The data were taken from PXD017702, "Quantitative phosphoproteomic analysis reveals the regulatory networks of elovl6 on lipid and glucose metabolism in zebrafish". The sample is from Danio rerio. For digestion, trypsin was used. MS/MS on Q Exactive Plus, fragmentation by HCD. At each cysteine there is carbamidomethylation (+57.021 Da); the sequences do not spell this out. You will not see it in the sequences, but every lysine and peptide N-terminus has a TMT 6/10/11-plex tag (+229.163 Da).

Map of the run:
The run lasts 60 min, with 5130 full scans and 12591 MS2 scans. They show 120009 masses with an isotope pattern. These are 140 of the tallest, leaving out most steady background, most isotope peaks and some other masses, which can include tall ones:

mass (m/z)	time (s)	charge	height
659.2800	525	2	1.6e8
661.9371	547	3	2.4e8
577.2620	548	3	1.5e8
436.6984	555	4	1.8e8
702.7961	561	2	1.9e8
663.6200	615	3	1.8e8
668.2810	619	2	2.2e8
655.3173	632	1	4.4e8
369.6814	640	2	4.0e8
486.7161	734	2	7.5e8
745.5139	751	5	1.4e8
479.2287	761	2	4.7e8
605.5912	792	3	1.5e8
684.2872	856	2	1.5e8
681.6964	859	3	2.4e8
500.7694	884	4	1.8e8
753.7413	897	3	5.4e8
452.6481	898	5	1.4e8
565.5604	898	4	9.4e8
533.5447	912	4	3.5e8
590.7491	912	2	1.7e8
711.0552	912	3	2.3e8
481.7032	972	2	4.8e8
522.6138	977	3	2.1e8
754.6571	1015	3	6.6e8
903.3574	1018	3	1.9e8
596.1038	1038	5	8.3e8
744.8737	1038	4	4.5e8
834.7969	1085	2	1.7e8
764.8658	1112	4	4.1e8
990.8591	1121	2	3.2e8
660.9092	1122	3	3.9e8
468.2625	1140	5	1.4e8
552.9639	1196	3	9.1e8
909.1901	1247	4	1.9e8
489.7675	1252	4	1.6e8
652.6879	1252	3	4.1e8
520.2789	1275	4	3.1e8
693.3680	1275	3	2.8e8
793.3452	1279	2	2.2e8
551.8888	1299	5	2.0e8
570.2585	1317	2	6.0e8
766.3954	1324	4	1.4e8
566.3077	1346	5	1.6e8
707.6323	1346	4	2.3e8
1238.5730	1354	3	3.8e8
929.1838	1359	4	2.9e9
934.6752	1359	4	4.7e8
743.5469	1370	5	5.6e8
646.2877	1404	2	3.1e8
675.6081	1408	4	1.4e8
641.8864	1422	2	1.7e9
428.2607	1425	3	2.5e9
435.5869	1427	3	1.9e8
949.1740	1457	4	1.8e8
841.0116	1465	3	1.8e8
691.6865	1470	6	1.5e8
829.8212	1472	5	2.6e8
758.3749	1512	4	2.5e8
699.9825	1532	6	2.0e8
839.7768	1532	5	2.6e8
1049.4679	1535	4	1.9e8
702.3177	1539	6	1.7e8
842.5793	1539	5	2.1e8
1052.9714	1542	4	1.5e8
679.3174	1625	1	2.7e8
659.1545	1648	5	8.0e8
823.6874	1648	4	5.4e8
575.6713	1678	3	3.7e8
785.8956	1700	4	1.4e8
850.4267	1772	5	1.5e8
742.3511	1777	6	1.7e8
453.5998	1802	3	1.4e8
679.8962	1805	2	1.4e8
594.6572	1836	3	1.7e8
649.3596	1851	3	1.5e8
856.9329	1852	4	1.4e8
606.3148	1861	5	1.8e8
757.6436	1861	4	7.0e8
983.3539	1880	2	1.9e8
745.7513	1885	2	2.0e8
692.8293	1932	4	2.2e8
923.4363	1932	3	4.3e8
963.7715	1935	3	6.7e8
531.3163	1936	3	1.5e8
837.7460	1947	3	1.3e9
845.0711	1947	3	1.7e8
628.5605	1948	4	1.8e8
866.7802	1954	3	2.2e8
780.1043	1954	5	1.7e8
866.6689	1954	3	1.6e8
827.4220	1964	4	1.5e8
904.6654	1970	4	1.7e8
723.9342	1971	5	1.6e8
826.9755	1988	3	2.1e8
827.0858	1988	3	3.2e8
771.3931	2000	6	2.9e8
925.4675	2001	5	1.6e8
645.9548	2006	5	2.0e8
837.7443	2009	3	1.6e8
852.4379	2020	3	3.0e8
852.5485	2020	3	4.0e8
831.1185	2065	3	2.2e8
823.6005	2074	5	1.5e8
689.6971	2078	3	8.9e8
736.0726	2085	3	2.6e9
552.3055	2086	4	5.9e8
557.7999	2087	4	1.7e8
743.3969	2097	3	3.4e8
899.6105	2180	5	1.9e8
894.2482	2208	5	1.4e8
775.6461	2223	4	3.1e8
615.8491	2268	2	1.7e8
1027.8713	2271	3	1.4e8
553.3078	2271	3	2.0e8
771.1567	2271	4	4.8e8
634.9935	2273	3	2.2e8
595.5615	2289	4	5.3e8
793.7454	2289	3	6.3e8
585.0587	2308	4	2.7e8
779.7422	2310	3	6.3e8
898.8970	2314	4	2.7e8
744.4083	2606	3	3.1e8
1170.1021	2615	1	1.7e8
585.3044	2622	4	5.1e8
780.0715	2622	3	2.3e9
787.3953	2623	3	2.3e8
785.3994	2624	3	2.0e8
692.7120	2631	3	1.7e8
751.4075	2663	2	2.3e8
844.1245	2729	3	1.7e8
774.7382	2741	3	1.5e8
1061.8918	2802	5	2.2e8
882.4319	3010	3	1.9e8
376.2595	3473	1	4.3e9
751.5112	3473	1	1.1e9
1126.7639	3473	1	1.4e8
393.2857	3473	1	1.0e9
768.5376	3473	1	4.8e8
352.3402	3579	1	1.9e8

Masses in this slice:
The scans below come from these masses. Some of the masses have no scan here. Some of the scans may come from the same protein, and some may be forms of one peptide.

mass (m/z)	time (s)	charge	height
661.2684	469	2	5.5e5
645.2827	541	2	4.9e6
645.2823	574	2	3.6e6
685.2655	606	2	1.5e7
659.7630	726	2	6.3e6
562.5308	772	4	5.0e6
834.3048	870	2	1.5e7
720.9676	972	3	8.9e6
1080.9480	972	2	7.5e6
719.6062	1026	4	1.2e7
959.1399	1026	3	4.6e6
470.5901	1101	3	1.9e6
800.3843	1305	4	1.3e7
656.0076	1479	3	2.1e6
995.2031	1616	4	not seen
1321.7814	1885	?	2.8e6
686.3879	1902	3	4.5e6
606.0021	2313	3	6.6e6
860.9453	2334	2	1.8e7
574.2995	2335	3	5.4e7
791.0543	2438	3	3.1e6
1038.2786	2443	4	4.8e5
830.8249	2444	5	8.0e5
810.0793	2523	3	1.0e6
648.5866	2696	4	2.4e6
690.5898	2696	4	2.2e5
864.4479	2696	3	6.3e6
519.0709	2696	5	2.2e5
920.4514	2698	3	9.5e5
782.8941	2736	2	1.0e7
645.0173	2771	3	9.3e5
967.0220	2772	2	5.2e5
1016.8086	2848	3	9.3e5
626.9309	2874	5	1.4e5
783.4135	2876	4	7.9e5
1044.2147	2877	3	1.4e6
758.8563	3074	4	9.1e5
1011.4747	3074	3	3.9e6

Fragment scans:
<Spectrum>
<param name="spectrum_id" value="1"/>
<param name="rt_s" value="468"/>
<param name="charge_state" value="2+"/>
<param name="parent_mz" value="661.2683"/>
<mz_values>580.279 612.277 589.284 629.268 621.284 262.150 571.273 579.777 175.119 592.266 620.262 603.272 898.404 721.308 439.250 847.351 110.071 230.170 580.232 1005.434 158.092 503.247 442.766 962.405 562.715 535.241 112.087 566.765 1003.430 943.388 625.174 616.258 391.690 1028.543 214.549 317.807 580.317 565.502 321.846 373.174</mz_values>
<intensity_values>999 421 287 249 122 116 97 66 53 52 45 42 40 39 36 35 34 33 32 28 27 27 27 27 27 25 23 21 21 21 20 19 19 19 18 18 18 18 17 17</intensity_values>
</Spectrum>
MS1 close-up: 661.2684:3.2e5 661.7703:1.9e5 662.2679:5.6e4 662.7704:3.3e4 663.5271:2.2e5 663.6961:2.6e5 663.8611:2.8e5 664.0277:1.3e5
Peak labels: 175.119 -> y1 +R, 262.150 -> y2 +S, 535.241 -> y5 +GSE, 592.266 -> y6 +G, 721.308 -> y7 +E, 158.092 -> y1-NH3, 847.351 -> y9-H3PO4, 503.247 -> b3-H3PO4, 962.405 -> b8-H3PO4, 612.277 -> prec-H3PO4^2, 629.268 -> prec-CH4SO^2, 112.087 -> Imm-R-NH3, 230.170 -> tag ion
Putative IDs:
1) M[Oxidation]GS[Phospho]EGGSESR [highly likely, 95%]
Source protein: LPS-responsive vesicle-trafficking, beach and anchor-containing (lrba, A0ACD6B7R2)

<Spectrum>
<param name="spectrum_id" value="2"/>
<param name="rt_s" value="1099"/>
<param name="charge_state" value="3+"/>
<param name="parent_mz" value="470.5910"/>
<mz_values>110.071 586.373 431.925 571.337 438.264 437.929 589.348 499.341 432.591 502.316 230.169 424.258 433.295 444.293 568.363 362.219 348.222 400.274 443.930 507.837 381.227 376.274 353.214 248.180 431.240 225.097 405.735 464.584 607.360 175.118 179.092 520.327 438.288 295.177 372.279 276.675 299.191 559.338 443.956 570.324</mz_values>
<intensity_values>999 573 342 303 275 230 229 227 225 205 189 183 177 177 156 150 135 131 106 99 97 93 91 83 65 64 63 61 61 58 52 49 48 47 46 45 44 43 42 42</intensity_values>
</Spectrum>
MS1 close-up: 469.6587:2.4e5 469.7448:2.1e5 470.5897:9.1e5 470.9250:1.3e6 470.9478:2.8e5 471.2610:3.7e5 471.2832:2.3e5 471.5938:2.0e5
Peak labels: 376.274 -> y1 +K, 433.295 -> y2 +G, 400.274 -> b2 +GL, 499.341 -> b3 +V, 586.373 -> b4 +S, 362.219 -> b5^2 +H, 405.735 -> b6^2 +S, 502.316 -> y3-H3PO4, 589.348 -> y4-H3PO4, 295.177 -> y4-H3PO4^2, 568.363 -> b4-H2O, 353.214 -> b5-H2O^2, 372.279 -> a2, 437.929 -> prec-H3PO4^3, 464.584 -> prec-H2O^3, 225.097 -> internal-SH, 110.071 -> Imm-H, 230.169 -> tag ion, 438.264 -> prec-H3PO4^3 isotope
Putative IDs:
1) GLVSHSS[Phospho]GK [more likely than not, 65%]
2) GLVSHS[Phospho]SGK [less likely, 20%]
3) GLVS[Phospho]HSSGK [less likely, 10%]
These differ only in where the modification sits.
Source protein: Cdc42 effector protein 1 (cdc42ep1a, A0A8M2B274)

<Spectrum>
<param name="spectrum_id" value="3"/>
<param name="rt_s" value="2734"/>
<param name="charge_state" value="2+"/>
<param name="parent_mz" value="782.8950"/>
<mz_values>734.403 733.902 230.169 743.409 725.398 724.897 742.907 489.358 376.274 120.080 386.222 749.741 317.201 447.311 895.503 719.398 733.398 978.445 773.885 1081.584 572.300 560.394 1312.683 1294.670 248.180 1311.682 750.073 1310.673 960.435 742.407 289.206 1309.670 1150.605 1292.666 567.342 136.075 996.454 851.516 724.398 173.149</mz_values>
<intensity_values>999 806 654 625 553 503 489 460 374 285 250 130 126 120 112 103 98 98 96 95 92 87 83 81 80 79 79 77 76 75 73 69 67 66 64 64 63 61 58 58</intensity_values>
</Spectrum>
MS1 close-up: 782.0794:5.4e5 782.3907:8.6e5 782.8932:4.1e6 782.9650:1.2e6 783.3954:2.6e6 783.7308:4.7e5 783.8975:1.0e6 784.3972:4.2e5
Peak labels: 376.274 -> y1 +K, 489.358 -> y2 +L, 895.503 -> y6, 1081.584 -> y7 +W, 317.201 -> b1 +S, 1150.605 -> y8-H3PO4, 386.222 -> b2-H3PO4, 572.300 -> b3-H3PO4, 978.445 -> b7-H3PO4, 289.206 -> a1, 733.902 -> prec-H3PO4^2, 773.885 -> prec-H2O^2, 120.080 -> Imm-F, 230.169 -> tag ion, 734.403 -> prec-H3PO4^2 isotope
Putative IDs:
1) SS[Phospho]WGSFDLK [almost certain, 99%]
Source protein: FMR1-interacting protein NUFIP2 (nufip2, E7FCK6)

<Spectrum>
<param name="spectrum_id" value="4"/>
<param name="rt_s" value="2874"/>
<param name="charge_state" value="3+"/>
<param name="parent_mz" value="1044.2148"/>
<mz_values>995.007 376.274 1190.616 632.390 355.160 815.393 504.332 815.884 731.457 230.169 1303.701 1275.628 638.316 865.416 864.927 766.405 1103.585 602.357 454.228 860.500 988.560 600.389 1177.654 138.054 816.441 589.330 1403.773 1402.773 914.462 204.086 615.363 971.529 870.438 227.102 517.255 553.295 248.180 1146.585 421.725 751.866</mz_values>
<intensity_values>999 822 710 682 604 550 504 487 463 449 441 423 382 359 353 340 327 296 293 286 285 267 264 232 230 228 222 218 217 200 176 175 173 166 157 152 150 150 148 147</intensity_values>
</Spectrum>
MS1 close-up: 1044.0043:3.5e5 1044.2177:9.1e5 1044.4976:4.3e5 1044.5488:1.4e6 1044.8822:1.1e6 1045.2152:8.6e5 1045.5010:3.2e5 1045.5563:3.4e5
Peak labels: 376.274 -> y1 +K, 504.332 -> y2 +Q, 632.390 -> y3 +Q, 731.457 -> y4 +V, 860.500 -> y5 +E, 988.560 -> y6 +Q, 1103.585 -> y7 +D, 1190.616 -> y8 +S, 1303.701 -> y9 +L, 1402.773 -> y10 +V, 870.438 -> b5, 517.255 -> b6^2 +Y, 1146.585 -> b7 +L, 1275.628 -> b8 +E, 638.316 -> b8^2, 815.393 -> b11^2 +PEQ, 864.927 -> b12^2 +V, 914.462 -> b13^2 +V, 615.363 -> y3-NH3, 971.529 -> y6-NH3, 602.357 -> b3-H3PO4, 1177.654 -> b8-H3PO4, 589.330 -> b8-H3PO4^2, 766.405 -> b11-H3PO4^2, 227.102 -> internal-EP, 355.160 -> internal-PEQ, 454.228 -> internal-PEQV, 553.295 -> internal-PEQVV, 230.169 -> tag ion, 1403.773 -> y10 isotope
Putative IDs:
1) RFS[Phospho]GIYLEPEQVVLSDQEVQQK [almost certain, 98%]
Source protein: SH2 domain-containing protein 4A (sh2d4a, A0A8M2B2I8)

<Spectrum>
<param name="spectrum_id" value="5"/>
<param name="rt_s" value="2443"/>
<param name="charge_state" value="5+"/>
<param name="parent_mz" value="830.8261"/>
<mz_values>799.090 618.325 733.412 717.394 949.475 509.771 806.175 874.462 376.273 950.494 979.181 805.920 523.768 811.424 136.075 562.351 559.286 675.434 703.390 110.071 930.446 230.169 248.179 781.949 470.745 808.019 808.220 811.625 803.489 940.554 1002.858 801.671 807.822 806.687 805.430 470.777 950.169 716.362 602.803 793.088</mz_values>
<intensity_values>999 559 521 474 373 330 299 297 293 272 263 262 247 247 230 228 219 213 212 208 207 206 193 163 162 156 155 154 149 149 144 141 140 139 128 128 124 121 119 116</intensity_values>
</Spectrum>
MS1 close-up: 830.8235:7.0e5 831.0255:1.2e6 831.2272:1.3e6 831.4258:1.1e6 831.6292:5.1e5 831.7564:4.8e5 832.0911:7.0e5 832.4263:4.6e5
Peak labels: 376.273 -> y1 +K, 562.351 -> y2 +W, 675.434 -> y3 +L, 803.489 -> y4 +Q, 940.554 -> y5 +H, 470.777 -> y5^2, 703.390 -> y16^3, 874.462 -> y20^3, 950.169 -> y22^3 +NL, 979.181 -> y23^3 +S, 1002.858 -> y24^3 +A, 618.325 -> b4, 717.394 -> b5 +V, 949.475 -> b7-H3PO4, 110.071 -> Imm-H, 136.075 -> Imm-Y, 230.169 -> tag ion
Putative IDs:
1) SSVDVYS[Phospho]PASNLEQQQPPRPAEAAHQIHQLWK [highly likely, 90%]
Source protein: Protein TASOR (tasorb, E7EZC0)

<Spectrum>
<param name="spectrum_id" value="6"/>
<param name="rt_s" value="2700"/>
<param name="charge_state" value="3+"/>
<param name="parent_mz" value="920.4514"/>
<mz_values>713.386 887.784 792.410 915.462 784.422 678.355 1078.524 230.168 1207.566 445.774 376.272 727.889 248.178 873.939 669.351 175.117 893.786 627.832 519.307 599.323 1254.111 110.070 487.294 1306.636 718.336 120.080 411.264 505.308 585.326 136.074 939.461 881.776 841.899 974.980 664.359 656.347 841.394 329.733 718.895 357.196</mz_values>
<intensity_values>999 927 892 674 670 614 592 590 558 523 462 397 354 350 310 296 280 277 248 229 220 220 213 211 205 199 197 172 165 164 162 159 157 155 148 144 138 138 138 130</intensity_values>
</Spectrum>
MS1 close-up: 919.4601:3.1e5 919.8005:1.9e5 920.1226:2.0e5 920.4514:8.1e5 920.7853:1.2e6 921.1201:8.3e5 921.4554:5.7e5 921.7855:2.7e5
Peak labels: 175.117 -> y1 +R, 487.294 -> y4 +VVN, 713.386 -> y6 +PE, 357.196 -> y6^2, 784.422 -> y7 +A, 915.462 -> y8 +M, 1078.524 -> y9 +Y, 1207.566 -> y10 +E, 1306.636 -> y11 +V, 329.733 -> b2^2 +KA, 411.264 -> b3^2 +Y, 841.394 -> b10^2, 445.774 -> b4-H3PO4^2, 519.307 -> b5-H3PO4^2, 599.323 -> b6-H3PO4^2, 627.832 -> b7-H3PO4^2, 678.355 -> b8-H3PO4^2, 718.336 -> b8-H2O^2, 727.889 -> b9-H3PO4^2, 792.410 -> b10-H3PO4^2, 873.939 -> b11-H3PO4^2, 939.461 -> b12-H3PO4^2, 974.980 -> b13-H3PO4^2, 887.784 -> prec-H3PO4^3, 120.080 -> Imm-F, 136.074 -> Imm-Y, 230.168 -> tag ion, 841.899 -> b10^2 isotope
Putative IDs:
1) KAYS[Phospho]FCGTVEYMAPEVVNR [almost certain, 99%]
Source protein: Ribosomal protein S6 kinase (rps6ka3a, A0A0R4ID09)

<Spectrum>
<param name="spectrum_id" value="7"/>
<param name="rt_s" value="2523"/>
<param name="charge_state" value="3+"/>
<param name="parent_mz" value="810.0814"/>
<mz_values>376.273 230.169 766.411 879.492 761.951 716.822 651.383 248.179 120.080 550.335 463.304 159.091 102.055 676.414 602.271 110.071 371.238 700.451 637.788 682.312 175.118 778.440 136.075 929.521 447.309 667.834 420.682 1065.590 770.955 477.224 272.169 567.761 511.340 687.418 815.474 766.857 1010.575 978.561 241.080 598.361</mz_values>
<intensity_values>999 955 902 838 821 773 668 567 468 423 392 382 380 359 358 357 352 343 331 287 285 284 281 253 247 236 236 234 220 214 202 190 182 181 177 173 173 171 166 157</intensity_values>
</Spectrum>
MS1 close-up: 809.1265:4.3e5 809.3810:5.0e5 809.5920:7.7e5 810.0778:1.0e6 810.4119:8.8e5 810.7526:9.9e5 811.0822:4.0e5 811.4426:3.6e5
Peak labels: 376.273 -> y1 +K, 463.304 -> y2 +S, 550.335 -> y3 +S, 651.383 -> y4 +T, 766.411 -> y5 +D, 879.492 -> y6 +I, 978.561 -> y7 +V, 1065.590 -> y8 +S, 567.761 -> b7^2, 682.312 -> b10^2 +SAA, 602.271 -> b8-H2O^2, 637.788 -> b9-H2O^2, 716.822 -> b11-H2O^2, 136.075 -> Imm-Y, 230.169 -> tag ion
Putative IDs:
1) RSSMSLY[Phospho]SAASVIDTSSK [highly likely, 85%]
2) RSSMS[Phospho]LYSAASVIDTSSK [less likely, 10%]
These differ only in where the modification sits.
Source protein: Rho guanine nucleotide exchange factor 17 isoform X1 (arhgef17, A0AC58HW97)

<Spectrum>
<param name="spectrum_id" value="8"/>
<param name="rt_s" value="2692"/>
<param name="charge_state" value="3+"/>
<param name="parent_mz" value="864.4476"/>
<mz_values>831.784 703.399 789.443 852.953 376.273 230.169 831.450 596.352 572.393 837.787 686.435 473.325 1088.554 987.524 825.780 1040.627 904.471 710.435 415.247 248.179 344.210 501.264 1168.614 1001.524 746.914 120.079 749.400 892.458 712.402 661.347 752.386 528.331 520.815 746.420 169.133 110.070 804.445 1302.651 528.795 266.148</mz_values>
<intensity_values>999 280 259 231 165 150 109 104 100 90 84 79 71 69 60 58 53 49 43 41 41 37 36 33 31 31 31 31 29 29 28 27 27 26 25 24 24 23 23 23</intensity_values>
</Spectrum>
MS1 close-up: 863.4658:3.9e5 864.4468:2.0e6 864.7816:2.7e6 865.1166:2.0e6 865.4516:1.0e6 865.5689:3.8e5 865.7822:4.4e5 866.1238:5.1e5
Peak labels: 376.273 -> y1 +K, 572.393 -> y3 +PV, 789.443 -> y5 +GC, 904.471 -> y6 +N[Deamidated], 1001.524 -> y7 +P, 501.264 -> y7^2, 1088.554 -> y8 +S, 1302.651 -> y10 +VD, 892.458 -> y14^2, 344.210 -> b1 +N, 415.247 -> b2 +A, 528.331 -> b3 +I, 752.386 -> b11^2, 710.435 -> b5-H3PO4, 596.352 -> b9-H3PO4^2, 703.399 -> b11-H3PO4^2, 746.914 -> b12-H3PO4^2, 852.953 -> b14-H3PO4^2, 831.784 -> prec-H3PO4^3, 230.169 -> tag ion
Putative IDs:
1) NAIS[Phospho]LPRLDVDSPN[Deamidated]GCPVK [highly likely, 90%]
Source protein: Cdc42 effector protein 1 (cdc42ep1a, A0A8M2B274)

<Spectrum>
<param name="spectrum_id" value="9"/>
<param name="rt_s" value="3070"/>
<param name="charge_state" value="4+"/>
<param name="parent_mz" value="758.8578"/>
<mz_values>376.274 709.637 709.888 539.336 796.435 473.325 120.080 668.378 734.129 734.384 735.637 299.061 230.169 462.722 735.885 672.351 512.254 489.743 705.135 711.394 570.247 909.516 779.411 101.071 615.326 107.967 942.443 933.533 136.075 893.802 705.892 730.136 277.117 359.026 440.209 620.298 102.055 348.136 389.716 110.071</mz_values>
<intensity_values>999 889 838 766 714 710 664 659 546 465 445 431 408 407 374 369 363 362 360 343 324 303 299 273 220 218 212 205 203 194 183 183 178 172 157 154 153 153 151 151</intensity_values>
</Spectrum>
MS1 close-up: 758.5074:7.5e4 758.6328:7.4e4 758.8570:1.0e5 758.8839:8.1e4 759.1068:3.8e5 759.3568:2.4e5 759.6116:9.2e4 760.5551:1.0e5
Peak labels: 376.274 -> y1 +K, 539.336 -> y2 +Y, 668.378 -> y3 +E, 796.435 -> y4 +Q, 909.516 -> y5 +I, 615.326 -> b5, 672.351 -> b6 +G, 779.411 -> y4-NH3, 389.716 -> y4-H2O^2, 942.443 -> b9-H3PO4, 101.071 -> Imm-Q, 102.055 -> Imm-E, 120.080 -> Imm-F, 136.075 -> Imm-Y, 230.169 -> tag ion
Putative IDs:
1) AAGGEGSS[Phospho]NVFSMFEQSQIQEYK [about even, 50%]
2) AAGGEGS[Phospho]SNVFSMFEQSQIQEYK [about even, 40%]
These differ only in where the modification sits.
Source protein: Myosin regulatory light chain 2, skeletal muscle isoform A (mylpfa, O93409)

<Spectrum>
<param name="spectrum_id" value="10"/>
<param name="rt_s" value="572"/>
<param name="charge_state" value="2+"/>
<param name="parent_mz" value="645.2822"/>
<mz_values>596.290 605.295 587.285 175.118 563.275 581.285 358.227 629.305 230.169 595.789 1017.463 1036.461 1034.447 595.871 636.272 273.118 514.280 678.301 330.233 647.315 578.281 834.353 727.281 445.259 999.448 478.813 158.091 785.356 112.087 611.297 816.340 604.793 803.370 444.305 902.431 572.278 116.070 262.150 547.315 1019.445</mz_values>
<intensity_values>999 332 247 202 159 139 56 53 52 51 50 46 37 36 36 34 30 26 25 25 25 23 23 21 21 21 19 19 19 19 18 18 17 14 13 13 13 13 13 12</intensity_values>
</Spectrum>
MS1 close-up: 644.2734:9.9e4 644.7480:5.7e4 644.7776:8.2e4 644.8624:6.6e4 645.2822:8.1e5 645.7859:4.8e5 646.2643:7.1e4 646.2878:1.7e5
Peak labels: 175.118 -> y1 +R, 563.275 -> y5, 678.301 -> y6 +D, 358.227 -> b1 +Q, 445.259 -> b2 +S, 727.281 -> b4 +S[Phospho]D, 158.091 -> y1-NH3, 273.118 -> y2-NH3, 834.353 -> y8-H3PO4, 514.280 -> b3-H3PO4, 629.305 -> b4-H3PO4, 803.370 -> b6-H3PO4, 902.431 -> b7-H3PO4, 1017.463 -> b8-H3PO4, 330.233 -> a1, 596.290 -> prec-H3PO4^2, 636.272 -> prec-H2O^2, 112.087 -> Imm-R-NH3, 230.169 -> tag ion
Putative IDs:
1) QSS[Phospho]DSSVDR [highly likely, 95%]
Source protein: Huntingtin (htt, A0A8M3AU50)

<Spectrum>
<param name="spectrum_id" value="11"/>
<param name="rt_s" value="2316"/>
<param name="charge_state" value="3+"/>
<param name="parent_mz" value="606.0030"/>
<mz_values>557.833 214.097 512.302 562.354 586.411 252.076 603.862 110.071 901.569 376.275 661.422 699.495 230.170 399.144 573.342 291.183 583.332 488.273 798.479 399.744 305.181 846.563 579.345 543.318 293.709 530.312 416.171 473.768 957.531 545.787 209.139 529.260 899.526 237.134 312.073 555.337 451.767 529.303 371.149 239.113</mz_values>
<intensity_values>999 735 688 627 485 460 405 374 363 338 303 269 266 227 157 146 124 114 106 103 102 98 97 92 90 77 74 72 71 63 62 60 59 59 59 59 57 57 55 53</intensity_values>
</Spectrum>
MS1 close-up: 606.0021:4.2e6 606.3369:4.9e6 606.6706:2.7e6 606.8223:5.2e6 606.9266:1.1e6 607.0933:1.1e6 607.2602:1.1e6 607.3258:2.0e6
Peak labels: 376.275 -> y1 +K, 562.354 -> y2 +W, 661.422 -> y3 +V, 798.479 -> y4 +H, 399.744 -> y4^2, 899.526 -> y5 +T, 555.337 -> y7^2 +PL, 603.862 -> y8^2 +P, 512.302 -> b4-H3PO4, 529.303 -> b9-H3PO4^2, 573.342 -> prec-H3PO4^3, 110.071 -> Imm-H, 230.170 -> tag ion
Putative IDs:
1) AAGT[Phospho]PPLTHVWK [almost certain, 99%]
Source protein: E3 ubiquitin-protein ligase TTC3 isoform X1 (ttc3, A0AC58GKW7)

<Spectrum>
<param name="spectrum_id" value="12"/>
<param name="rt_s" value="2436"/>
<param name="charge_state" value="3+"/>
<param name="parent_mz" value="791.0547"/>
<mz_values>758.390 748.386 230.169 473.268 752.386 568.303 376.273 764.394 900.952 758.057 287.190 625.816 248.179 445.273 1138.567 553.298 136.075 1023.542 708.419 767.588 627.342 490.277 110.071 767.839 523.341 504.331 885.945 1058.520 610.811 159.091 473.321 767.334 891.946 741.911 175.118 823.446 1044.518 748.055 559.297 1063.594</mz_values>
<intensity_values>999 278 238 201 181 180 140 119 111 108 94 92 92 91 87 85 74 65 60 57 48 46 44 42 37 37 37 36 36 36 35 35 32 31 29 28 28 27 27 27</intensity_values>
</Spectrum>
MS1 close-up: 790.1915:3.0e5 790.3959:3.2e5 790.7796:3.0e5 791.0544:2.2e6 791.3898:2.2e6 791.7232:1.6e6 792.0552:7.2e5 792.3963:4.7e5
Peak labels: 376.273 -> y1 +K, 523.341 -> y2 +F, 708.419 -> y4 +GQ, 823.446 -> y5 +D, 490.277 -> y6^2 +R, 767.839 -> y11^2, 287.190 -> b1 +G, 473.268 -> b2 +W, 627.342 -> b4 +PG, 1023.542 -> b8, 1138.567 -> b9 +D, 568.303 -> y8-H3PO4^2, 625.816 -> y9-H3PO4^2, 900.952 -> y15-H3PO4^2, 445.273 -> a2, 758.390 -> prec-H3PO4^3, 159.091 -> Imm-W, 230.169 -> tag ion
Putative IDs:
1) GWPGPLADDSS[Phospho]RDGQFK [about even, 55%]
2) GWPGPLADDS[Phospho]SRDGQFK [about even, 40%]
These differ only in where the modification sits.
Source protein: Transcription initiation factor TFIID subunit 3 (taf3, Q5RH27)

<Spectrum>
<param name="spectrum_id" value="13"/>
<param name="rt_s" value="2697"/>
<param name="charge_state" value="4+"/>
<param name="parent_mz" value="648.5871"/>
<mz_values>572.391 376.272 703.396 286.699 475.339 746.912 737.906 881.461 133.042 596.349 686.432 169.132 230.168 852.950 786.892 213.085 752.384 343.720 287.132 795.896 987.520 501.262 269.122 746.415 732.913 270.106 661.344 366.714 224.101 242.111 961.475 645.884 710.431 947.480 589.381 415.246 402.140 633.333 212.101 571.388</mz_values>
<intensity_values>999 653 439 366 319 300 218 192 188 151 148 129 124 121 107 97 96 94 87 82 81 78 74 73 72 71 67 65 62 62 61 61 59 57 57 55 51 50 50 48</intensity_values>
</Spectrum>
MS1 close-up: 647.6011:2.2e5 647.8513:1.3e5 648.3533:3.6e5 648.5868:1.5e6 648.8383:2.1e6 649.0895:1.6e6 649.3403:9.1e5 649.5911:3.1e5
The same neutral mass as scan 8, in a different charge state and at about the same time. The peaks in common include scan 8's b2, b11^2, y1, y3 and y7^2.
Peak labels: 376.272 -> y1 +K, 475.339 -> y2 +V, 572.391 -> y3 +P, 286.699 -> y3^2, 366.714 -> y4^2 +C, 501.262 -> y7^2 +PN[Deamidated]G, 415.246 -> b2 +NA, 752.384 -> b11^2, 795.896 -> b12^2 +S, 710.431 -> b5-H3PO4, 596.349 -> b9-H3PO4^2, 645.884 -> b10-H3PO4^2, 703.396 -> b11-H3PO4^2, 746.912 -> b12-H3PO4^2, 786.892 -> b12-H2O^2, 852.950 -> b14-H3PO4^2, 881.461 -> b15-H3PO4^2, 961.475 -> b16-H3PO4^2, 213.085 -> internal-PN[Deamidated], 270.106 -> internal-PN[Deamidated]G, 133.042 -> Imm-C(cam), 230.168 -> tag ion
Putative IDs:
1) NAIS[Phospho]LPRLDVDSPN[Deamidated]GCPVK [highly likely, 90%]
Source protein: Cdc42 effector protein 1 (cdc42ep1a, A0A8M2B274)

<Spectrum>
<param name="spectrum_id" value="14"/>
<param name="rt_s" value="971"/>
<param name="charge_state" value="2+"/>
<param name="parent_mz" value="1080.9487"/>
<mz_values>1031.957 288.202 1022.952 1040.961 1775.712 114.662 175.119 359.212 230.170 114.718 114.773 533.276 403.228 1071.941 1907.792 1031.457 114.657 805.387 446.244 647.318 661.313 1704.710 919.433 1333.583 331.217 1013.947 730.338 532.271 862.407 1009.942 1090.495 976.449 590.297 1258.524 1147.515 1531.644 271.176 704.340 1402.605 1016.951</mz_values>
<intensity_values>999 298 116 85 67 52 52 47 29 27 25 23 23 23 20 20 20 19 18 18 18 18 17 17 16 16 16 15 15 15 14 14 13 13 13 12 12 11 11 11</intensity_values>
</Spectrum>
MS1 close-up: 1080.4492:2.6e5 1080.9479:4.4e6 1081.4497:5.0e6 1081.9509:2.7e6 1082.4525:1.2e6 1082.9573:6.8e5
Peak labels: 175.119 -> y1 +R, 288.202 -> y2 +L, 403.228 -> y3 +D, 532.271 -> y4 +E, 661.313 -> y5 +E, 359.212 -> b1 +E, 446.244 -> b2 +S, 533.276 -> b3 +S, 590.297 -> b4 +G, 647.318 -> b5 +G, 704.340 -> b6 +G, 805.387 -> b7 +T, 862.407 -> b8 +G, 919.433 -> b9 +G, 976.449 -> b10 +G, 1090.495 -> b12 +GG, 1147.515 -> b13 +G, 1333.583 -> b15 +GE, 271.176 -> y2-NH3, 730.338 -> y6-H3PO4, 1258.524 -> y14-H3PO4, 1704.710 -> y20-H3PO4, 1402.605 -> b16-H3PO4, 1531.644 -> b17-H3PO4, 1775.712 -> b19-H3PO4, 331.217 -> a1, 1031.957 -> prec-H3PO4^2, 1071.941 -> prec-H2O^2, 230.170 -> tag ion
Putative IDs:
1) ESSGGGTGGGGGGGES[Phospho]EEDLR [almost certain, 99%]
Source protein: Kinectin 1 (ktn1, E7F049)

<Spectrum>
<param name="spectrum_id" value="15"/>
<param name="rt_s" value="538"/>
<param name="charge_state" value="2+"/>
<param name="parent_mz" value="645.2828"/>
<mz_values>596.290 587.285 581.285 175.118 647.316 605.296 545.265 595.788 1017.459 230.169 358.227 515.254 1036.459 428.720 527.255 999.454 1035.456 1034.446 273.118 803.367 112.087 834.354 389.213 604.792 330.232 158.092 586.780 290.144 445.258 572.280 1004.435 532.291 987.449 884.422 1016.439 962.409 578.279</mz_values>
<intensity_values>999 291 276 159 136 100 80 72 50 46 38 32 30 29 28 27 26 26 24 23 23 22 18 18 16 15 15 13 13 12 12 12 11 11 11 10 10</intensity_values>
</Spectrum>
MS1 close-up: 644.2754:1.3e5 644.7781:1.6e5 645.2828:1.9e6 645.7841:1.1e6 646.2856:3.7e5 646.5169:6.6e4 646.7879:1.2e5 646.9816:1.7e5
Same precursor as scan 10. A modification may sit on another residue here, which would move the fragments between the two sites. Shared peaks include that scan's b1, b2 and y1.
Peak labels: 175.118 -> y1 +R, 290.144 -> y2 +D, 389.213 -> y3 +V, 358.227 -> b1 +Q, 445.258 -> b2 +S, 532.291 -> b3 +S, 647.316 -> b4 +D, 158.092 -> y1-NH3, 273.118 -> y2-NH3, 545.265 -> y5-H3PO4, 834.354 -> y8-H3PO4, 803.367 -> b6-H3PO4, 1017.459 -> b8-H3PO4, 330.232 -> a1, 596.290 -> prec-H3PO4^2, 112.087 -> Imm-R-NH3, 230.169 -> tag ion
Putative IDs:
1) QSSDS[Phospho]SVDR [about even, 55%]
2) QSSDSS[Phospho]VDR [about even, 45%]
These differ only in where the modification sits.
Source protein: Huntingtin (htt, A0A8M3AU50)

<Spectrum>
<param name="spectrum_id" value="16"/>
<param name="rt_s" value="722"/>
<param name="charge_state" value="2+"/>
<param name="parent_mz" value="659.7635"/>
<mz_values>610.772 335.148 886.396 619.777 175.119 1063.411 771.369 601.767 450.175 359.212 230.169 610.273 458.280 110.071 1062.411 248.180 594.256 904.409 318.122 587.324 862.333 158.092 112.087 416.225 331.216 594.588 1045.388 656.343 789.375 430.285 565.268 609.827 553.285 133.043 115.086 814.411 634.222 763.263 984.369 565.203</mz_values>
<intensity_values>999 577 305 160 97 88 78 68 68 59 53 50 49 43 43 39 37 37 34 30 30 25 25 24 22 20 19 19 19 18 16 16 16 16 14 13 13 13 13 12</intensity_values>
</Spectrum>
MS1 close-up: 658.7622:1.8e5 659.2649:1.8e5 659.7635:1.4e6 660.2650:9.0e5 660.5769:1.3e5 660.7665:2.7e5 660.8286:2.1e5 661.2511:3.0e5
Peak labels: 175.119 -> y1 +R, 335.148 -> y2 +C, 450.175 -> y3 +D, 565.203 -> y4 +D, 359.212 -> b1 +E, 458.280 -> b2 +V, 587.324 -> b3 +E, 984.369 -> b6 +S[Phospho]DD, 158.092 -> y1-NH3, 318.122 -> y2-NH3, 634.222 -> y5-H3PO4, 763.263 -> y6-H3PO4, 862.333 -> y7-H3PO4, 656.343 -> b4-H3PO4, 771.369 -> b5-H3PO4, 886.396 -> b6-H3PO4, 331.216 -> a1, 430.285 -> a2, 610.772 -> prec-H3PO4^2, 112.087 -> Imm-R-NH3, 133.043 -> Imm-C(cam), 230.169 -> tag ion
Putative IDs:
1) EVES[Phospho]DDCR [almost certain, 98%]
Source protein: Rho guanine nucleotide exchange factor 17 isoform X1 (arhgef17, A0AC58HW97)

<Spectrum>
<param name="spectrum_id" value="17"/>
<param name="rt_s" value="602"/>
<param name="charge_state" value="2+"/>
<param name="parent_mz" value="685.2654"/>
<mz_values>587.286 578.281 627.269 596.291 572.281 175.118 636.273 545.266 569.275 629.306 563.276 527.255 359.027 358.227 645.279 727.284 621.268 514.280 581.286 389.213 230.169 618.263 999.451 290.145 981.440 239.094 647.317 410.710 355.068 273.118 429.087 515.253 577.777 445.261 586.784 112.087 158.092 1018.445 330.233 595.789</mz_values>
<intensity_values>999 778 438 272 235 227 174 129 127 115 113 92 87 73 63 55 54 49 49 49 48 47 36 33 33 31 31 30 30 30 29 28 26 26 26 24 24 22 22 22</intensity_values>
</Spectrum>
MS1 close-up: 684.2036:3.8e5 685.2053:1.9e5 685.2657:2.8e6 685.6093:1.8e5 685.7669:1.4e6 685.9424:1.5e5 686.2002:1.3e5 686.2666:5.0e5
Against scan 10, the neutral mass is about 79.97 Da heavier. Shared peaks include that scan's b1, b2, b4 and y1.
Peak labels: 175.118 -> y1 +R, 290.145 -> y2 +D, 389.213 -> y3 +V, 358.227 -> b1 +Q, 445.261 -> b2 +S, 727.284 -> b4 +S[Phospho]D, 158.092 -> y1-NH3, 273.118 -> y2-NH3, 545.266 -> y5-H3PO4, 514.280 -> b3-H3PO4, 629.306 -> b4-H3PO4, 330.233 -> a1, 636.273 -> prec-H3PO4^2, 112.087 -> Imm-R-NH3, 230.169 -> tag ion
Putative IDs:
1) QSS[Phospho]DSS[Phospho]VDR [about even, 50%]
2) QSS[Phospho]DS[Phospho]SVDR [about even, 40%]
These differ only in where the modification sits.
Source protein: Huntingtin (htt, A0A8M3AU50)

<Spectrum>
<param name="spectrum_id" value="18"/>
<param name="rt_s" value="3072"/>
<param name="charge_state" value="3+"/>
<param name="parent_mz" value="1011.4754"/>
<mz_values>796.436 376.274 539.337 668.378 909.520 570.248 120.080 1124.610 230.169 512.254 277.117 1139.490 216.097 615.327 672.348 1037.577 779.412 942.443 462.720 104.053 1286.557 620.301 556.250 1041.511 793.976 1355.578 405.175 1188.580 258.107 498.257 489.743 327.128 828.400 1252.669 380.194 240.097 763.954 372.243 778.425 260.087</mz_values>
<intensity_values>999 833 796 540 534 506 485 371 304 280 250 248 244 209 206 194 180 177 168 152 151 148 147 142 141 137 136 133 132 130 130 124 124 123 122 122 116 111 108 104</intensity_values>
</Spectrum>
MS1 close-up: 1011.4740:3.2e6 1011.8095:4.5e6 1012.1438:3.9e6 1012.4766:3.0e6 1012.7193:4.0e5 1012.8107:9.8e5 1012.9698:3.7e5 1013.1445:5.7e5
Peak labels: 376.274 -> y1 +K, 539.337 -> y2 +Y, 668.378 -> y3 +E, 796.436 -> y4 +Q, 909.520 -> y5 +I, 1037.577 -> y6 +Q, 1124.610 -> y7 +S, 1252.669 -> y8 +Q, 372.243 -> b2 +AA, 615.327 -> b5 +GGE, 672.348 -> b6 +G, 1139.490 -> b10, 1286.557 -> b11 +F, 778.425 -> y4-H2O, 779.412 -> y4-NH3, 828.400 -> b8-H3PO4, 942.443 -> b9-H3PO4, 1041.511 -> b10-H3PO4, 1188.580 -> b11-H3PO4, 1355.578 -> b12-H2O, 216.097 -> internal-QS, 240.097 -> internal-EQ-H2O, 258.107 -> internal-EQ, 277.117 -> internal-FE, 405.175 -> internal-FEQ, 104.053 -> Imm-M, 120.080 -> Imm-F, 230.169 -> tag ion
Putative IDs:
1) AAGGEGSS[Phospho]NVFSMFEQSQIQEYK [more likely than not, 75%]
2) AAGGEGS[Phospho]SNVFSMFEQSQIQEYK [less likely, 20%]
These differ only in where the modification sits.
Source protein: Myosin regulatory light chain 2, skeletal muscle isoform A (mylpfa, O93409)

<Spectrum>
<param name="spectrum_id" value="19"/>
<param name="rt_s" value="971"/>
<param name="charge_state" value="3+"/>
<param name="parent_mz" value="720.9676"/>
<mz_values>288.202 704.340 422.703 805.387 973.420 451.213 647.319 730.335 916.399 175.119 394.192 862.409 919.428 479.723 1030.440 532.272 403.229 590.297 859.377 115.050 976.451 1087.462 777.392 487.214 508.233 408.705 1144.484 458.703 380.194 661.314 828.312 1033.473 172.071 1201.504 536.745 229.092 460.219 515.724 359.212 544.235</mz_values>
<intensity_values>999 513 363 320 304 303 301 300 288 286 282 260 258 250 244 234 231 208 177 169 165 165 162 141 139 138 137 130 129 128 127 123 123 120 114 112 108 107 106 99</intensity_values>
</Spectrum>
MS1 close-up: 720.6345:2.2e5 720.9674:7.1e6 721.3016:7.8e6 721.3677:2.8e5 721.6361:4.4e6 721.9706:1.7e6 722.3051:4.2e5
The same neutral mass as scan 14, in a different charge state and at about the same time. Shared peaks include scan 14's b8, b9, b10, y1, y2, y3, y4 and y5.
Peak labels: 175.119 -> y1 +R, 288.202 -> y2 +L, 403.229 -> y3 +D, 532.272 -> y4 +E, 661.314 -> y5 +E, 828.312 -> y6 +S[Phospho], 359.212 -> b1 +E, 590.297 -> b4 +SSG, 647.319 -> b5 +G, 704.340 -> b6 +G, 805.387 -> b7 +T, 862.409 -> b8 +G, 919.428 -> b9 +G, 976.451 -> b10 +G, 1033.473 -> b11 +G, 730.335 -> y6-H3PO4, 859.377 -> y7-H3PO4, 916.399 -> y8-H3PO4, 458.703 -> y8-H3PO4^2, 973.420 -> y9-H3PO4, 487.214 -> y9-H3PO4^2, 1030.440 -> y10-H3PO4, 515.724 -> y10-H3PO4^2, 1087.462 -> y11-H3PO4, 544.235 -> y11-H3PO4^2, 1144.484 -> y12-H3PO4, 1201.504 -> y13-H3PO4, 777.392 -> a7, 115.050 -> internal-GG, 172.071 -> internal-GGG, 229.092 -> internal-GGGG
Putative IDs:
1) ESSGGGTGGGGGGGES[Phospho]EEDLR [almost certain, 99%]
Source protein: Kinectin 1 (ktn1, E7F049)

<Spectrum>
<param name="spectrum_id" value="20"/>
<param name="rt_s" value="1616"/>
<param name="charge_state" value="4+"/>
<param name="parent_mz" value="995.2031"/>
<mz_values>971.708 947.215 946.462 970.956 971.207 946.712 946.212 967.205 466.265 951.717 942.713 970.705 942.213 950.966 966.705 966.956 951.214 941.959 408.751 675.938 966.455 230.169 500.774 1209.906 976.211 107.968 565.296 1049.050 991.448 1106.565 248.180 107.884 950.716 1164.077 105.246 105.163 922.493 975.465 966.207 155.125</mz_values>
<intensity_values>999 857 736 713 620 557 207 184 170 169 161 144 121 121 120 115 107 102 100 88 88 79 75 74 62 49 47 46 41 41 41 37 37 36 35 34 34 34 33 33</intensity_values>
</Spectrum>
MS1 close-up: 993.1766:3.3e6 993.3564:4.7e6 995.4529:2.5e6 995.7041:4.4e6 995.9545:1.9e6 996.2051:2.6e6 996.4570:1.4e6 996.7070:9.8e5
Peak labels: -
Putative IDs: not identified

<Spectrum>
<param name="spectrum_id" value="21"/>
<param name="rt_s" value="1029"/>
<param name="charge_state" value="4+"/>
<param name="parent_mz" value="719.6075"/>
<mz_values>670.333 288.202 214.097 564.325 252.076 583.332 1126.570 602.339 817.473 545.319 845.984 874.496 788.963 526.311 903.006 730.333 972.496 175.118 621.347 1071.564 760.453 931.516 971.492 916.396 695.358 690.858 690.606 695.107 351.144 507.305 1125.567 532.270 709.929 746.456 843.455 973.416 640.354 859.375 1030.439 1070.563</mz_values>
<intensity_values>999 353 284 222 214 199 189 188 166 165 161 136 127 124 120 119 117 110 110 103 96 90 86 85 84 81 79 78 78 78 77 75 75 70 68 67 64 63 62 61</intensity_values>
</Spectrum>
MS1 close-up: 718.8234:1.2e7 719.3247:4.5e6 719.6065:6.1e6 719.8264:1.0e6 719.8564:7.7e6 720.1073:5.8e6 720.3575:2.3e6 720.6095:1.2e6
Relative to scan 14, this peptide measures about 714.52 Da heavier. The peaks in common include that scan's y1, y2 and y4.
Peak labels: 175.118 -> y1 +R, 288.202 -> y2 +L, 532.270 -> y4 +ED, 709.929 -> b8^2, 760.453 -> b9^2 +T, 507.305 -> b9^3, 788.963 -> b10^2 +G, 526.311 -> b10^3, 817.473 -> b11^2 +G, 545.319 -> b11^3, 845.984 -> b12^2 +G, 564.325 -> b12^3, 874.496 -> b13^2 +G, 583.332 -> b13^3, 903.006 -> b14^2 +G, 602.339 -> b14^3, 931.516 -> b15^2 +G, 621.347 -> b15^3, 640.354 -> b16^3 +G, 730.333 -> y6-H3PO4, 859.375 -> y7-H3PO4, 916.396 -> y8-H3PO4, 973.416 -> y9-H3PO4, 1030.439 -> y10-H3PO4, 695.107 -> prec-H3PO4^4, 695.358 -> prec-H3PO4^4 isotope
Putative IDs:
1) KKESSGGGTGGGGGGGES[Phospho]EEDLR [almost certain, 99%]
Source protein: Kinectin 1 (ktn1, E7F049)

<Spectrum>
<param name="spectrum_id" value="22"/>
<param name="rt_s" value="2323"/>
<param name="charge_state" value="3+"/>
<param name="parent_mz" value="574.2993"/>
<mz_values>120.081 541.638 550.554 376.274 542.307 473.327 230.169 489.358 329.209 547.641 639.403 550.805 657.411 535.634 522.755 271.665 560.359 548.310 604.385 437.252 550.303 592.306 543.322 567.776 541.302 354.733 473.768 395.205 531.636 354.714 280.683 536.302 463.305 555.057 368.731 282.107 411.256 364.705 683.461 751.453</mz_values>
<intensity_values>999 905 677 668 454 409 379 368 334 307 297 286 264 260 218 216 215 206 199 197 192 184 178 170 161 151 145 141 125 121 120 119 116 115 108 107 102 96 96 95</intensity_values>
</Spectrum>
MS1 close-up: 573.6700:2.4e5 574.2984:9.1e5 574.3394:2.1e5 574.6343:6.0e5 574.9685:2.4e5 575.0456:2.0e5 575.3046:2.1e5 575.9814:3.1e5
Peak labels: 376.274 -> y1 +K, 489.358 -> y2 +L, 604.385 -> y3 +D, 751.453 -> y4 +F, 271.665 -> b3-H3PO4^2, 364.705 -> b4-H3PO4^2, 567.776 -> b8-H3PO4^2, 541.638 -> prec-H3PO4^3, 120.081 -> Imm-F, 230.169 -> tag ion
Putative IDs:
1) RSS[Phospho]WGSFDLK [about even, 55%]
2) RS[Phospho]SWGSFDLK [about even, 40%]
These differ only in where the modification sits.
Source protein: FMR1-interacting protein NUFIP2 (nufip2, E7FCK6)

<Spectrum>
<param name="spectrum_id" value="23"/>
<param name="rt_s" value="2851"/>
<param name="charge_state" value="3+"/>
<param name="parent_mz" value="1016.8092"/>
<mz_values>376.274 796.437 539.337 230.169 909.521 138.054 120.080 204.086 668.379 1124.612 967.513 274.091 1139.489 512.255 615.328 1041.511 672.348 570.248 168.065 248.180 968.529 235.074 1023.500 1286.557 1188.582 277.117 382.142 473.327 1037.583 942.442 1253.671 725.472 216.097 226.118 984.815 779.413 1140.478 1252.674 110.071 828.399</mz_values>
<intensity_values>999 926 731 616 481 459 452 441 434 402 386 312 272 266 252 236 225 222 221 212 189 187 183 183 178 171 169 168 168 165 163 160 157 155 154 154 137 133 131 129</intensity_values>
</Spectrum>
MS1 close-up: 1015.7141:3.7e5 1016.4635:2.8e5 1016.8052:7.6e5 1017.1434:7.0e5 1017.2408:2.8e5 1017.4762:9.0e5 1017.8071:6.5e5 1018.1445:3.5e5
Peak labels: 376.274 -> y1 +K, 539.337 -> y2 +Y, 668.379 -> y3 +E, 796.437 -> y4 +Q, 909.521 -> y5 +I, 1037.583 -> y6 +Q, 1124.612 -> y7 +S, 1252.674 -> y8 +Q, 615.328 -> b5, 672.348 -> b6 +G, 1139.489 -> b10, 1286.557 -> b11 +F, 779.413 -> y4-NH3, 828.399 -> b8-H3PO4, 942.442 -> b9-H3PO4, 1041.511 -> b10-H3PO4, 1188.582 -> b11-H3PO4, 216.097 -> internal-QS, 235.074 -> internal-SM[Oxidation], 277.117 -> internal-FE, 382.142 -> internal-FSM[Oxidation], 120.080 -> Imm-F, 230.169 -> tag ion, 1253.671 -> y8 isotope
Putative IDs:
1) AAGGEGS[Phospho]SNVFSM[Oxidation]FEQSQIQEYK [about even, 50%]
2) AAGGEGSS[Phospho]NVFSM[Oxidation]FEQSQIQEYK [about even, 50%]
These differ only in where the modification sits.
Source protein: Myosin regulatory light chain 2, skeletal muscle isoform A (mylpfa, O93409)

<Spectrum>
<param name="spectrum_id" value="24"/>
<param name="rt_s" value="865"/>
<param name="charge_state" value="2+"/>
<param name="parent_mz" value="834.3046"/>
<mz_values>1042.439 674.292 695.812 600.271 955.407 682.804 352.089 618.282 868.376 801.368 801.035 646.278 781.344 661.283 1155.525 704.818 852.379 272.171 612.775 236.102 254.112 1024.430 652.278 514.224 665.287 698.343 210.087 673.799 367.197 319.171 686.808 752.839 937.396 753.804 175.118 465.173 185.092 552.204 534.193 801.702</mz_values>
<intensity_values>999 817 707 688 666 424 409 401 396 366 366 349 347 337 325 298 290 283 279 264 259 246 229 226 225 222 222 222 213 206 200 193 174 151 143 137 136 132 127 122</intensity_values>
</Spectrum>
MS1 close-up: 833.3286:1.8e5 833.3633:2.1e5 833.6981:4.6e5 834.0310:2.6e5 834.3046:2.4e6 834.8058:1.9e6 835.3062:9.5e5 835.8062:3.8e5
Peak labels: -
Putative IDs: no reliable match

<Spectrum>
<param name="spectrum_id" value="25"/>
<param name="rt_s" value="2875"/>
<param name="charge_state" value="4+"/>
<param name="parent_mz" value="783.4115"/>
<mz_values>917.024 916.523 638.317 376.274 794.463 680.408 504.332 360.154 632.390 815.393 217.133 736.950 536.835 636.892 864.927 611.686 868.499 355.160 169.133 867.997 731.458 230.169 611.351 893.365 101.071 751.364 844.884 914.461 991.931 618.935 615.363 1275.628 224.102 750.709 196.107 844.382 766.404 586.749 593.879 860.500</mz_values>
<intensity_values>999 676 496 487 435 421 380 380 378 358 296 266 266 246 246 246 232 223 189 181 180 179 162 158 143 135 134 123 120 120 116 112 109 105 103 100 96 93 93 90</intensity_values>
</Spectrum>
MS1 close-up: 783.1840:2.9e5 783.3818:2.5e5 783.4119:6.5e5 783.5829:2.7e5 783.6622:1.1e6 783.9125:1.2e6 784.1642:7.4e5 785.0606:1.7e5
Same neutral mass as scan 4, at another charge and at about the same time. A modification may sit on another residue here, which would move the fragments between the two sites. Shared peaks include scan 4's b11^2, b12^2, b13^2, y1, y2, y3, y4 and y5.
Peak labels: 376.274 -> y1 +K, 504.332 -> y2 +Q, 632.390 -> y3 +Q, 731.458 -> y4 +V, 860.500 -> y5 +E, 1275.628 -> b8, 638.317 -> b8^2, 751.364 -> b10^2 +PE, 815.393 -> b11^2 +Q, 864.927 -> b12^2 +V, 914.461 -> b13^2 +V, 615.363 -> y3-NH3, 355.160 -> internal-PEQ, 101.071 -> Imm-Q, 230.169 -> tag ion
Putative IDs:
1) RFSGIY[Phospho]LEPEQVVLSDQEVQQK [highly likely, 90%]
Source protein: SH2 domain-containing protein 4A (sh2d4a, A0A8M2B2I8)

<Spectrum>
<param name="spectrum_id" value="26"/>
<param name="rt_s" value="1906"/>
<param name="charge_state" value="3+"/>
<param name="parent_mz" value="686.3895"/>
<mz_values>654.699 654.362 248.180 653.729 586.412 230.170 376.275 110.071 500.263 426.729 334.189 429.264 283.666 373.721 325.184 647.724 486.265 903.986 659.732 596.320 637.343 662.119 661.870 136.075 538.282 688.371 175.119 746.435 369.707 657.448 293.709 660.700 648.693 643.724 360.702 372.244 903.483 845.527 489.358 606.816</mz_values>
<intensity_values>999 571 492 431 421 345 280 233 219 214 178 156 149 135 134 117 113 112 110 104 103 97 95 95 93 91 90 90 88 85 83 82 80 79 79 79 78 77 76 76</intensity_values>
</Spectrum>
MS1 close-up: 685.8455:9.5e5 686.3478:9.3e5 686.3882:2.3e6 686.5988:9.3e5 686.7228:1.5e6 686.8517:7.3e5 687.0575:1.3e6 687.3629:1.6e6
Peak labels: 376.275 -> y1 +K, 489.358 -> y2 +L, 586.412 -> y3 +P, 293.709 -> y3^2, 657.448 -> y4 +A, 845.527 -> y6 +ST, 606.816 -> b6^2, 372.244 -> b3-H3PO4^2, 653.729 -> prec-H3PO4^3, 230.170 -> tag ion
Putative IDs:
1) KSS[Phospho]EELSTAPLK [more likely than not, 65%]
2) KS[Phospho]SEELSTAPLK [less likely, 30%]
These differ only in where the modification sits.
Source protein: Rho guanine nucleotide exchange factor 17 isoform X1 (arhgef17, A0AC58HW97)

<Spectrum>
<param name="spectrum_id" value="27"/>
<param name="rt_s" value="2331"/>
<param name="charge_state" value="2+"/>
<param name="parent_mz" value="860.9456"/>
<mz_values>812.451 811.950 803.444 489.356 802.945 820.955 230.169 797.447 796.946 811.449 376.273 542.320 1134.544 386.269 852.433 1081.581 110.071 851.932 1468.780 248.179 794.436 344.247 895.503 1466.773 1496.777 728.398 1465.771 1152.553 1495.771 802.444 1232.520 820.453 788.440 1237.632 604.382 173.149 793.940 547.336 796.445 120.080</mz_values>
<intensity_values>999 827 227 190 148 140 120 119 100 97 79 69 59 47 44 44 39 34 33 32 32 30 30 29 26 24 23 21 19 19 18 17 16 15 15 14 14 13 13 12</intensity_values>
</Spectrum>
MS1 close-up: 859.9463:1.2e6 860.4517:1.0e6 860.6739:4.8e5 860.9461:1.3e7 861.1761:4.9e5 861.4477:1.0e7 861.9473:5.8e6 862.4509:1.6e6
Against scan 3, this peptide measures about 156.10 Da heavier. The peaks in common include scan 3's y1, y2, y6 and y7.
Peak labels: 376.273 -> y1 +K, 489.356 -> y2 +L, 604.382 -> y3 +D, 895.503 -> y6 +GSF, 1081.581 -> y7 +W, 386.269 -> b1 +R, 1232.520 -> b8, 1237.632 -> y9-H3PO4, 542.320 -> b3-H3PO4, 728.398 -> b4-H3PO4, 1134.544 -> b8-H3PO4, 811.950 -> prec-H3PO4^2, 851.932 -> prec-H2O^2, 852.433 -> prec-NH3^2, 120.080 -> Imm-F, 230.169 -> tag ion, 812.451 -> prec-H3PO4^2 isotope
Putative IDs:
1) RSS[Phospho]WGSFDLK [more likely than not, 65%]
2) RS[Phospho]SWGSFDLK [less likely, 30%]
These differ only in where the modification sits.
Source protein: FMR1-interacting protein NUFIP2 (nufip2, E7FCK6)

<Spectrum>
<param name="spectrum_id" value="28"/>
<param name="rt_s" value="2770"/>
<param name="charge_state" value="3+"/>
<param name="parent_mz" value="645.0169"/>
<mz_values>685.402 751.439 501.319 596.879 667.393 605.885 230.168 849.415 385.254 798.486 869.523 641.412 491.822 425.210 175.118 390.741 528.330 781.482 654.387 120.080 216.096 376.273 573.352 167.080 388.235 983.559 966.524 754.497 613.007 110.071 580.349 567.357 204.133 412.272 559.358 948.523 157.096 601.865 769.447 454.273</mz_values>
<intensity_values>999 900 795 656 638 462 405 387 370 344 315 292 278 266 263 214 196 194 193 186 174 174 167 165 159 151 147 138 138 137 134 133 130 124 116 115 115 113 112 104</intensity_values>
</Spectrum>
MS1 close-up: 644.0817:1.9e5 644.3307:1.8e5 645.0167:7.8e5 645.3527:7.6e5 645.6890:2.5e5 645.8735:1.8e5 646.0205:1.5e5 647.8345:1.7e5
Peak labels: 175.118 -> y1 +R, 385.254 -> y3 +PI, 849.415 -> y7, 425.210 -> y7^2, 388.235 -> b2 +AS, 501.319 -> b3 +L, 685.402 -> b5 +PS, 798.486 -> b6 +L, 869.523 -> b7 +A, 983.559 -> b8 +N, 454.273 -> y4-H3PO4, 567.357 -> y5-H3PO4, 654.387 -> y6-H3PO4, 751.439 -> y7-H3PO4, 966.524 -> y9-H3PO4, 667.393 -> b5-H2O, 216.096 -> internal-NT, 230.168 -> tag ion
Putative IDs:
1) ASLPSLANTPSLS[Phospho]PIR [almost certain, 99%]
Source protein: Huntingtin (htt, A0A8M3AU50)

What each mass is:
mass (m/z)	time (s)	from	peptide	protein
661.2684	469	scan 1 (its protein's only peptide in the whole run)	M[Oxidation]GS[Phospho]EGGSESR	lrba (rests on one peptide)
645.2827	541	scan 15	QSSDS[Phospho]SVDR (site uncertain)	htt
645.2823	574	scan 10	QSS[Phospho]DSSVDR	htt
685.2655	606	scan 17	QSS[Phospho]DSS[Phospho]VDR (site uncertain)	htt
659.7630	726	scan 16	EVES[Phospho]DDCR	arhgef17
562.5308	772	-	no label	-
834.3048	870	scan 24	no label	-
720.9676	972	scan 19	ESSGGGTGGGGGGGES[Phospho]EEDLR	ktn1
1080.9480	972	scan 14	ESSGGGTGGGGGGGES[Phospho]EEDLR	ktn1
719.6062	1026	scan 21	KKESSGGGTGGGGGGGES[Phospho]EEDLR	ktn1
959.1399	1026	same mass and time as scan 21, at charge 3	KKESSGGGTGGGGGGGES[Phospho]EEDLR	ktn1
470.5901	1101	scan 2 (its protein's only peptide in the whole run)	GLVSHSS[Phospho]GK (site uncertain)	cdc42ep1a (rests on one peptide)
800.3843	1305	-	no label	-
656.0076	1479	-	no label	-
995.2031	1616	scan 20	no label	-
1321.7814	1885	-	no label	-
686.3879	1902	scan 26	KSS[Phospho]EELSTAPLK (site uncertain)	arhgef17
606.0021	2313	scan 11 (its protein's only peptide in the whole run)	AAGT[Phospho]PPLTHVWK	ttc3 (rests on one peptide)
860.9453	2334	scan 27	RSS[Phospho]WGSFDLK (site uncertain)	nufip2
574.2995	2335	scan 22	RSS[Phospho]WGSFDLK (site uncertain)	nufip2
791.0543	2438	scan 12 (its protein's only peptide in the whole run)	GWPGPLADDSS[Phospho]RDGQFK (site uncertain)	taf3 (rests on one peptide)
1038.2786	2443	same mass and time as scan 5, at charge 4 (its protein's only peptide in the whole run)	SSVDVYS[Phospho]PASNLEQQQPPRPAEAAHQIHQLWK	tasorb (rests on one peptide)
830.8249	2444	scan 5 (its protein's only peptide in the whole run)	SSVDVYS[Phospho]PASNLEQQQPPRPAEAAHQIHQLWK	tasorb (rests on one peptide)
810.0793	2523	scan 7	RSSMSLY[Phospho]SAASVIDTSSK (site uncertain)	arhgef17
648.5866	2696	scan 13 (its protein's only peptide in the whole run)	NAIS[Phospho]LPRLDVDSPN[Deamidated]GCPVK	cdc42ep1a (rests on one peptide)
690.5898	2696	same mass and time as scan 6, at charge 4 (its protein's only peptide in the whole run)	KAYS[Phospho]FCGTVEYMAPEVVNR	rps6ka3a (rests on one peptide)
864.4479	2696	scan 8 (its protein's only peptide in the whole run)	NAIS[Phospho]LPRLDVDSPN[Deamidated]GCPVK	cdc42ep1a (rests on one peptide)
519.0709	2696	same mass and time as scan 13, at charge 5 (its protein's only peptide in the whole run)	NAIS[Phospho]LPRLDVDSPN[Deamidated]GCPVK	cdc42ep1a (rests on one peptide)
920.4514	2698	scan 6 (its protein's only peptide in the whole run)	KAYS[Phospho]FCGTVEYMAPEVVNR	rps6ka3a (rests on one peptide)
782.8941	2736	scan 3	SS[Phospho]WGSFDLK	nufip2
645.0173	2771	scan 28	ASLPSLANTPSLS[Phospho]PIR	htt
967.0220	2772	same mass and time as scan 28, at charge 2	ASLPSLANTPSLS[Phospho]PIR	htt
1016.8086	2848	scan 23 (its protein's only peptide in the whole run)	AAGGEGS[Phospho]SNVFSM[Oxidation]FEQSQIQEYK (site uncertain)	mylpfa (rests on one peptide)
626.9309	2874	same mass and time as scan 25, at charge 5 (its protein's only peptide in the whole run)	RFSGIY[Phospho]LEPEQVVLSDQEVQQK	sh2d4a (rests on one peptide)
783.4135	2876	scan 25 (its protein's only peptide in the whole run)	RFSGIY[Phospho]LEPEQVVLSDQEVQQK	sh2d4a (rests on one peptide)
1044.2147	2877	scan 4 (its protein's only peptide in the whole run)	RFS[Phospho]GIYLEPEQVVLSDQEVQQK	sh2d4a (rests on one peptide)
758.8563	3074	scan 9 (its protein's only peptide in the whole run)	AAGGEGSS[Phospho]NVFSMFEQSQIQEYK (site uncertain)	mylpfa (rests on one peptide)
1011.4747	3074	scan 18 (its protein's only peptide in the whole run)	AAGGEGSS[Phospho]NVFSMFEQSQIQEYK (site uncertain)	mylpfa (rests on one peptide)

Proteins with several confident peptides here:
- Scans 2, 8 and 13: 2 peptides of Cdc42 effector protein 1 (cdc42ep1a, A0A8M2B274). These scans cover residues 11-19 and 115-133 of its 351 residues.
- Scans 3, 22 and 27: 2 peptides of FMR1-interacting protein NUFIP2 (nufip2, E7FCK6). These scans cover residues 592-601 of its 637 residues.
- Scans 7, 16 and 26: 3 peptides of Rho guanine nucleotide exchange factor 17 isoform X1 (arhgef17, A0AC58HW97). These scans cover residues 721-728, 1311-1322 and 1592-1609 of its 2329 residues.
- Scans 10, 15, 17 and 28: 2 peptides of Huntingtin (htt, A0A8M3AU50). These scans cover residues 638-646 and 1190-1205 of its 3169 residues.
- Scans 14, 19 and 21: 2 peptides of Kinectin 1 (ktn1, E7F049). These scans cover residues 67-89 of its 1262 residues.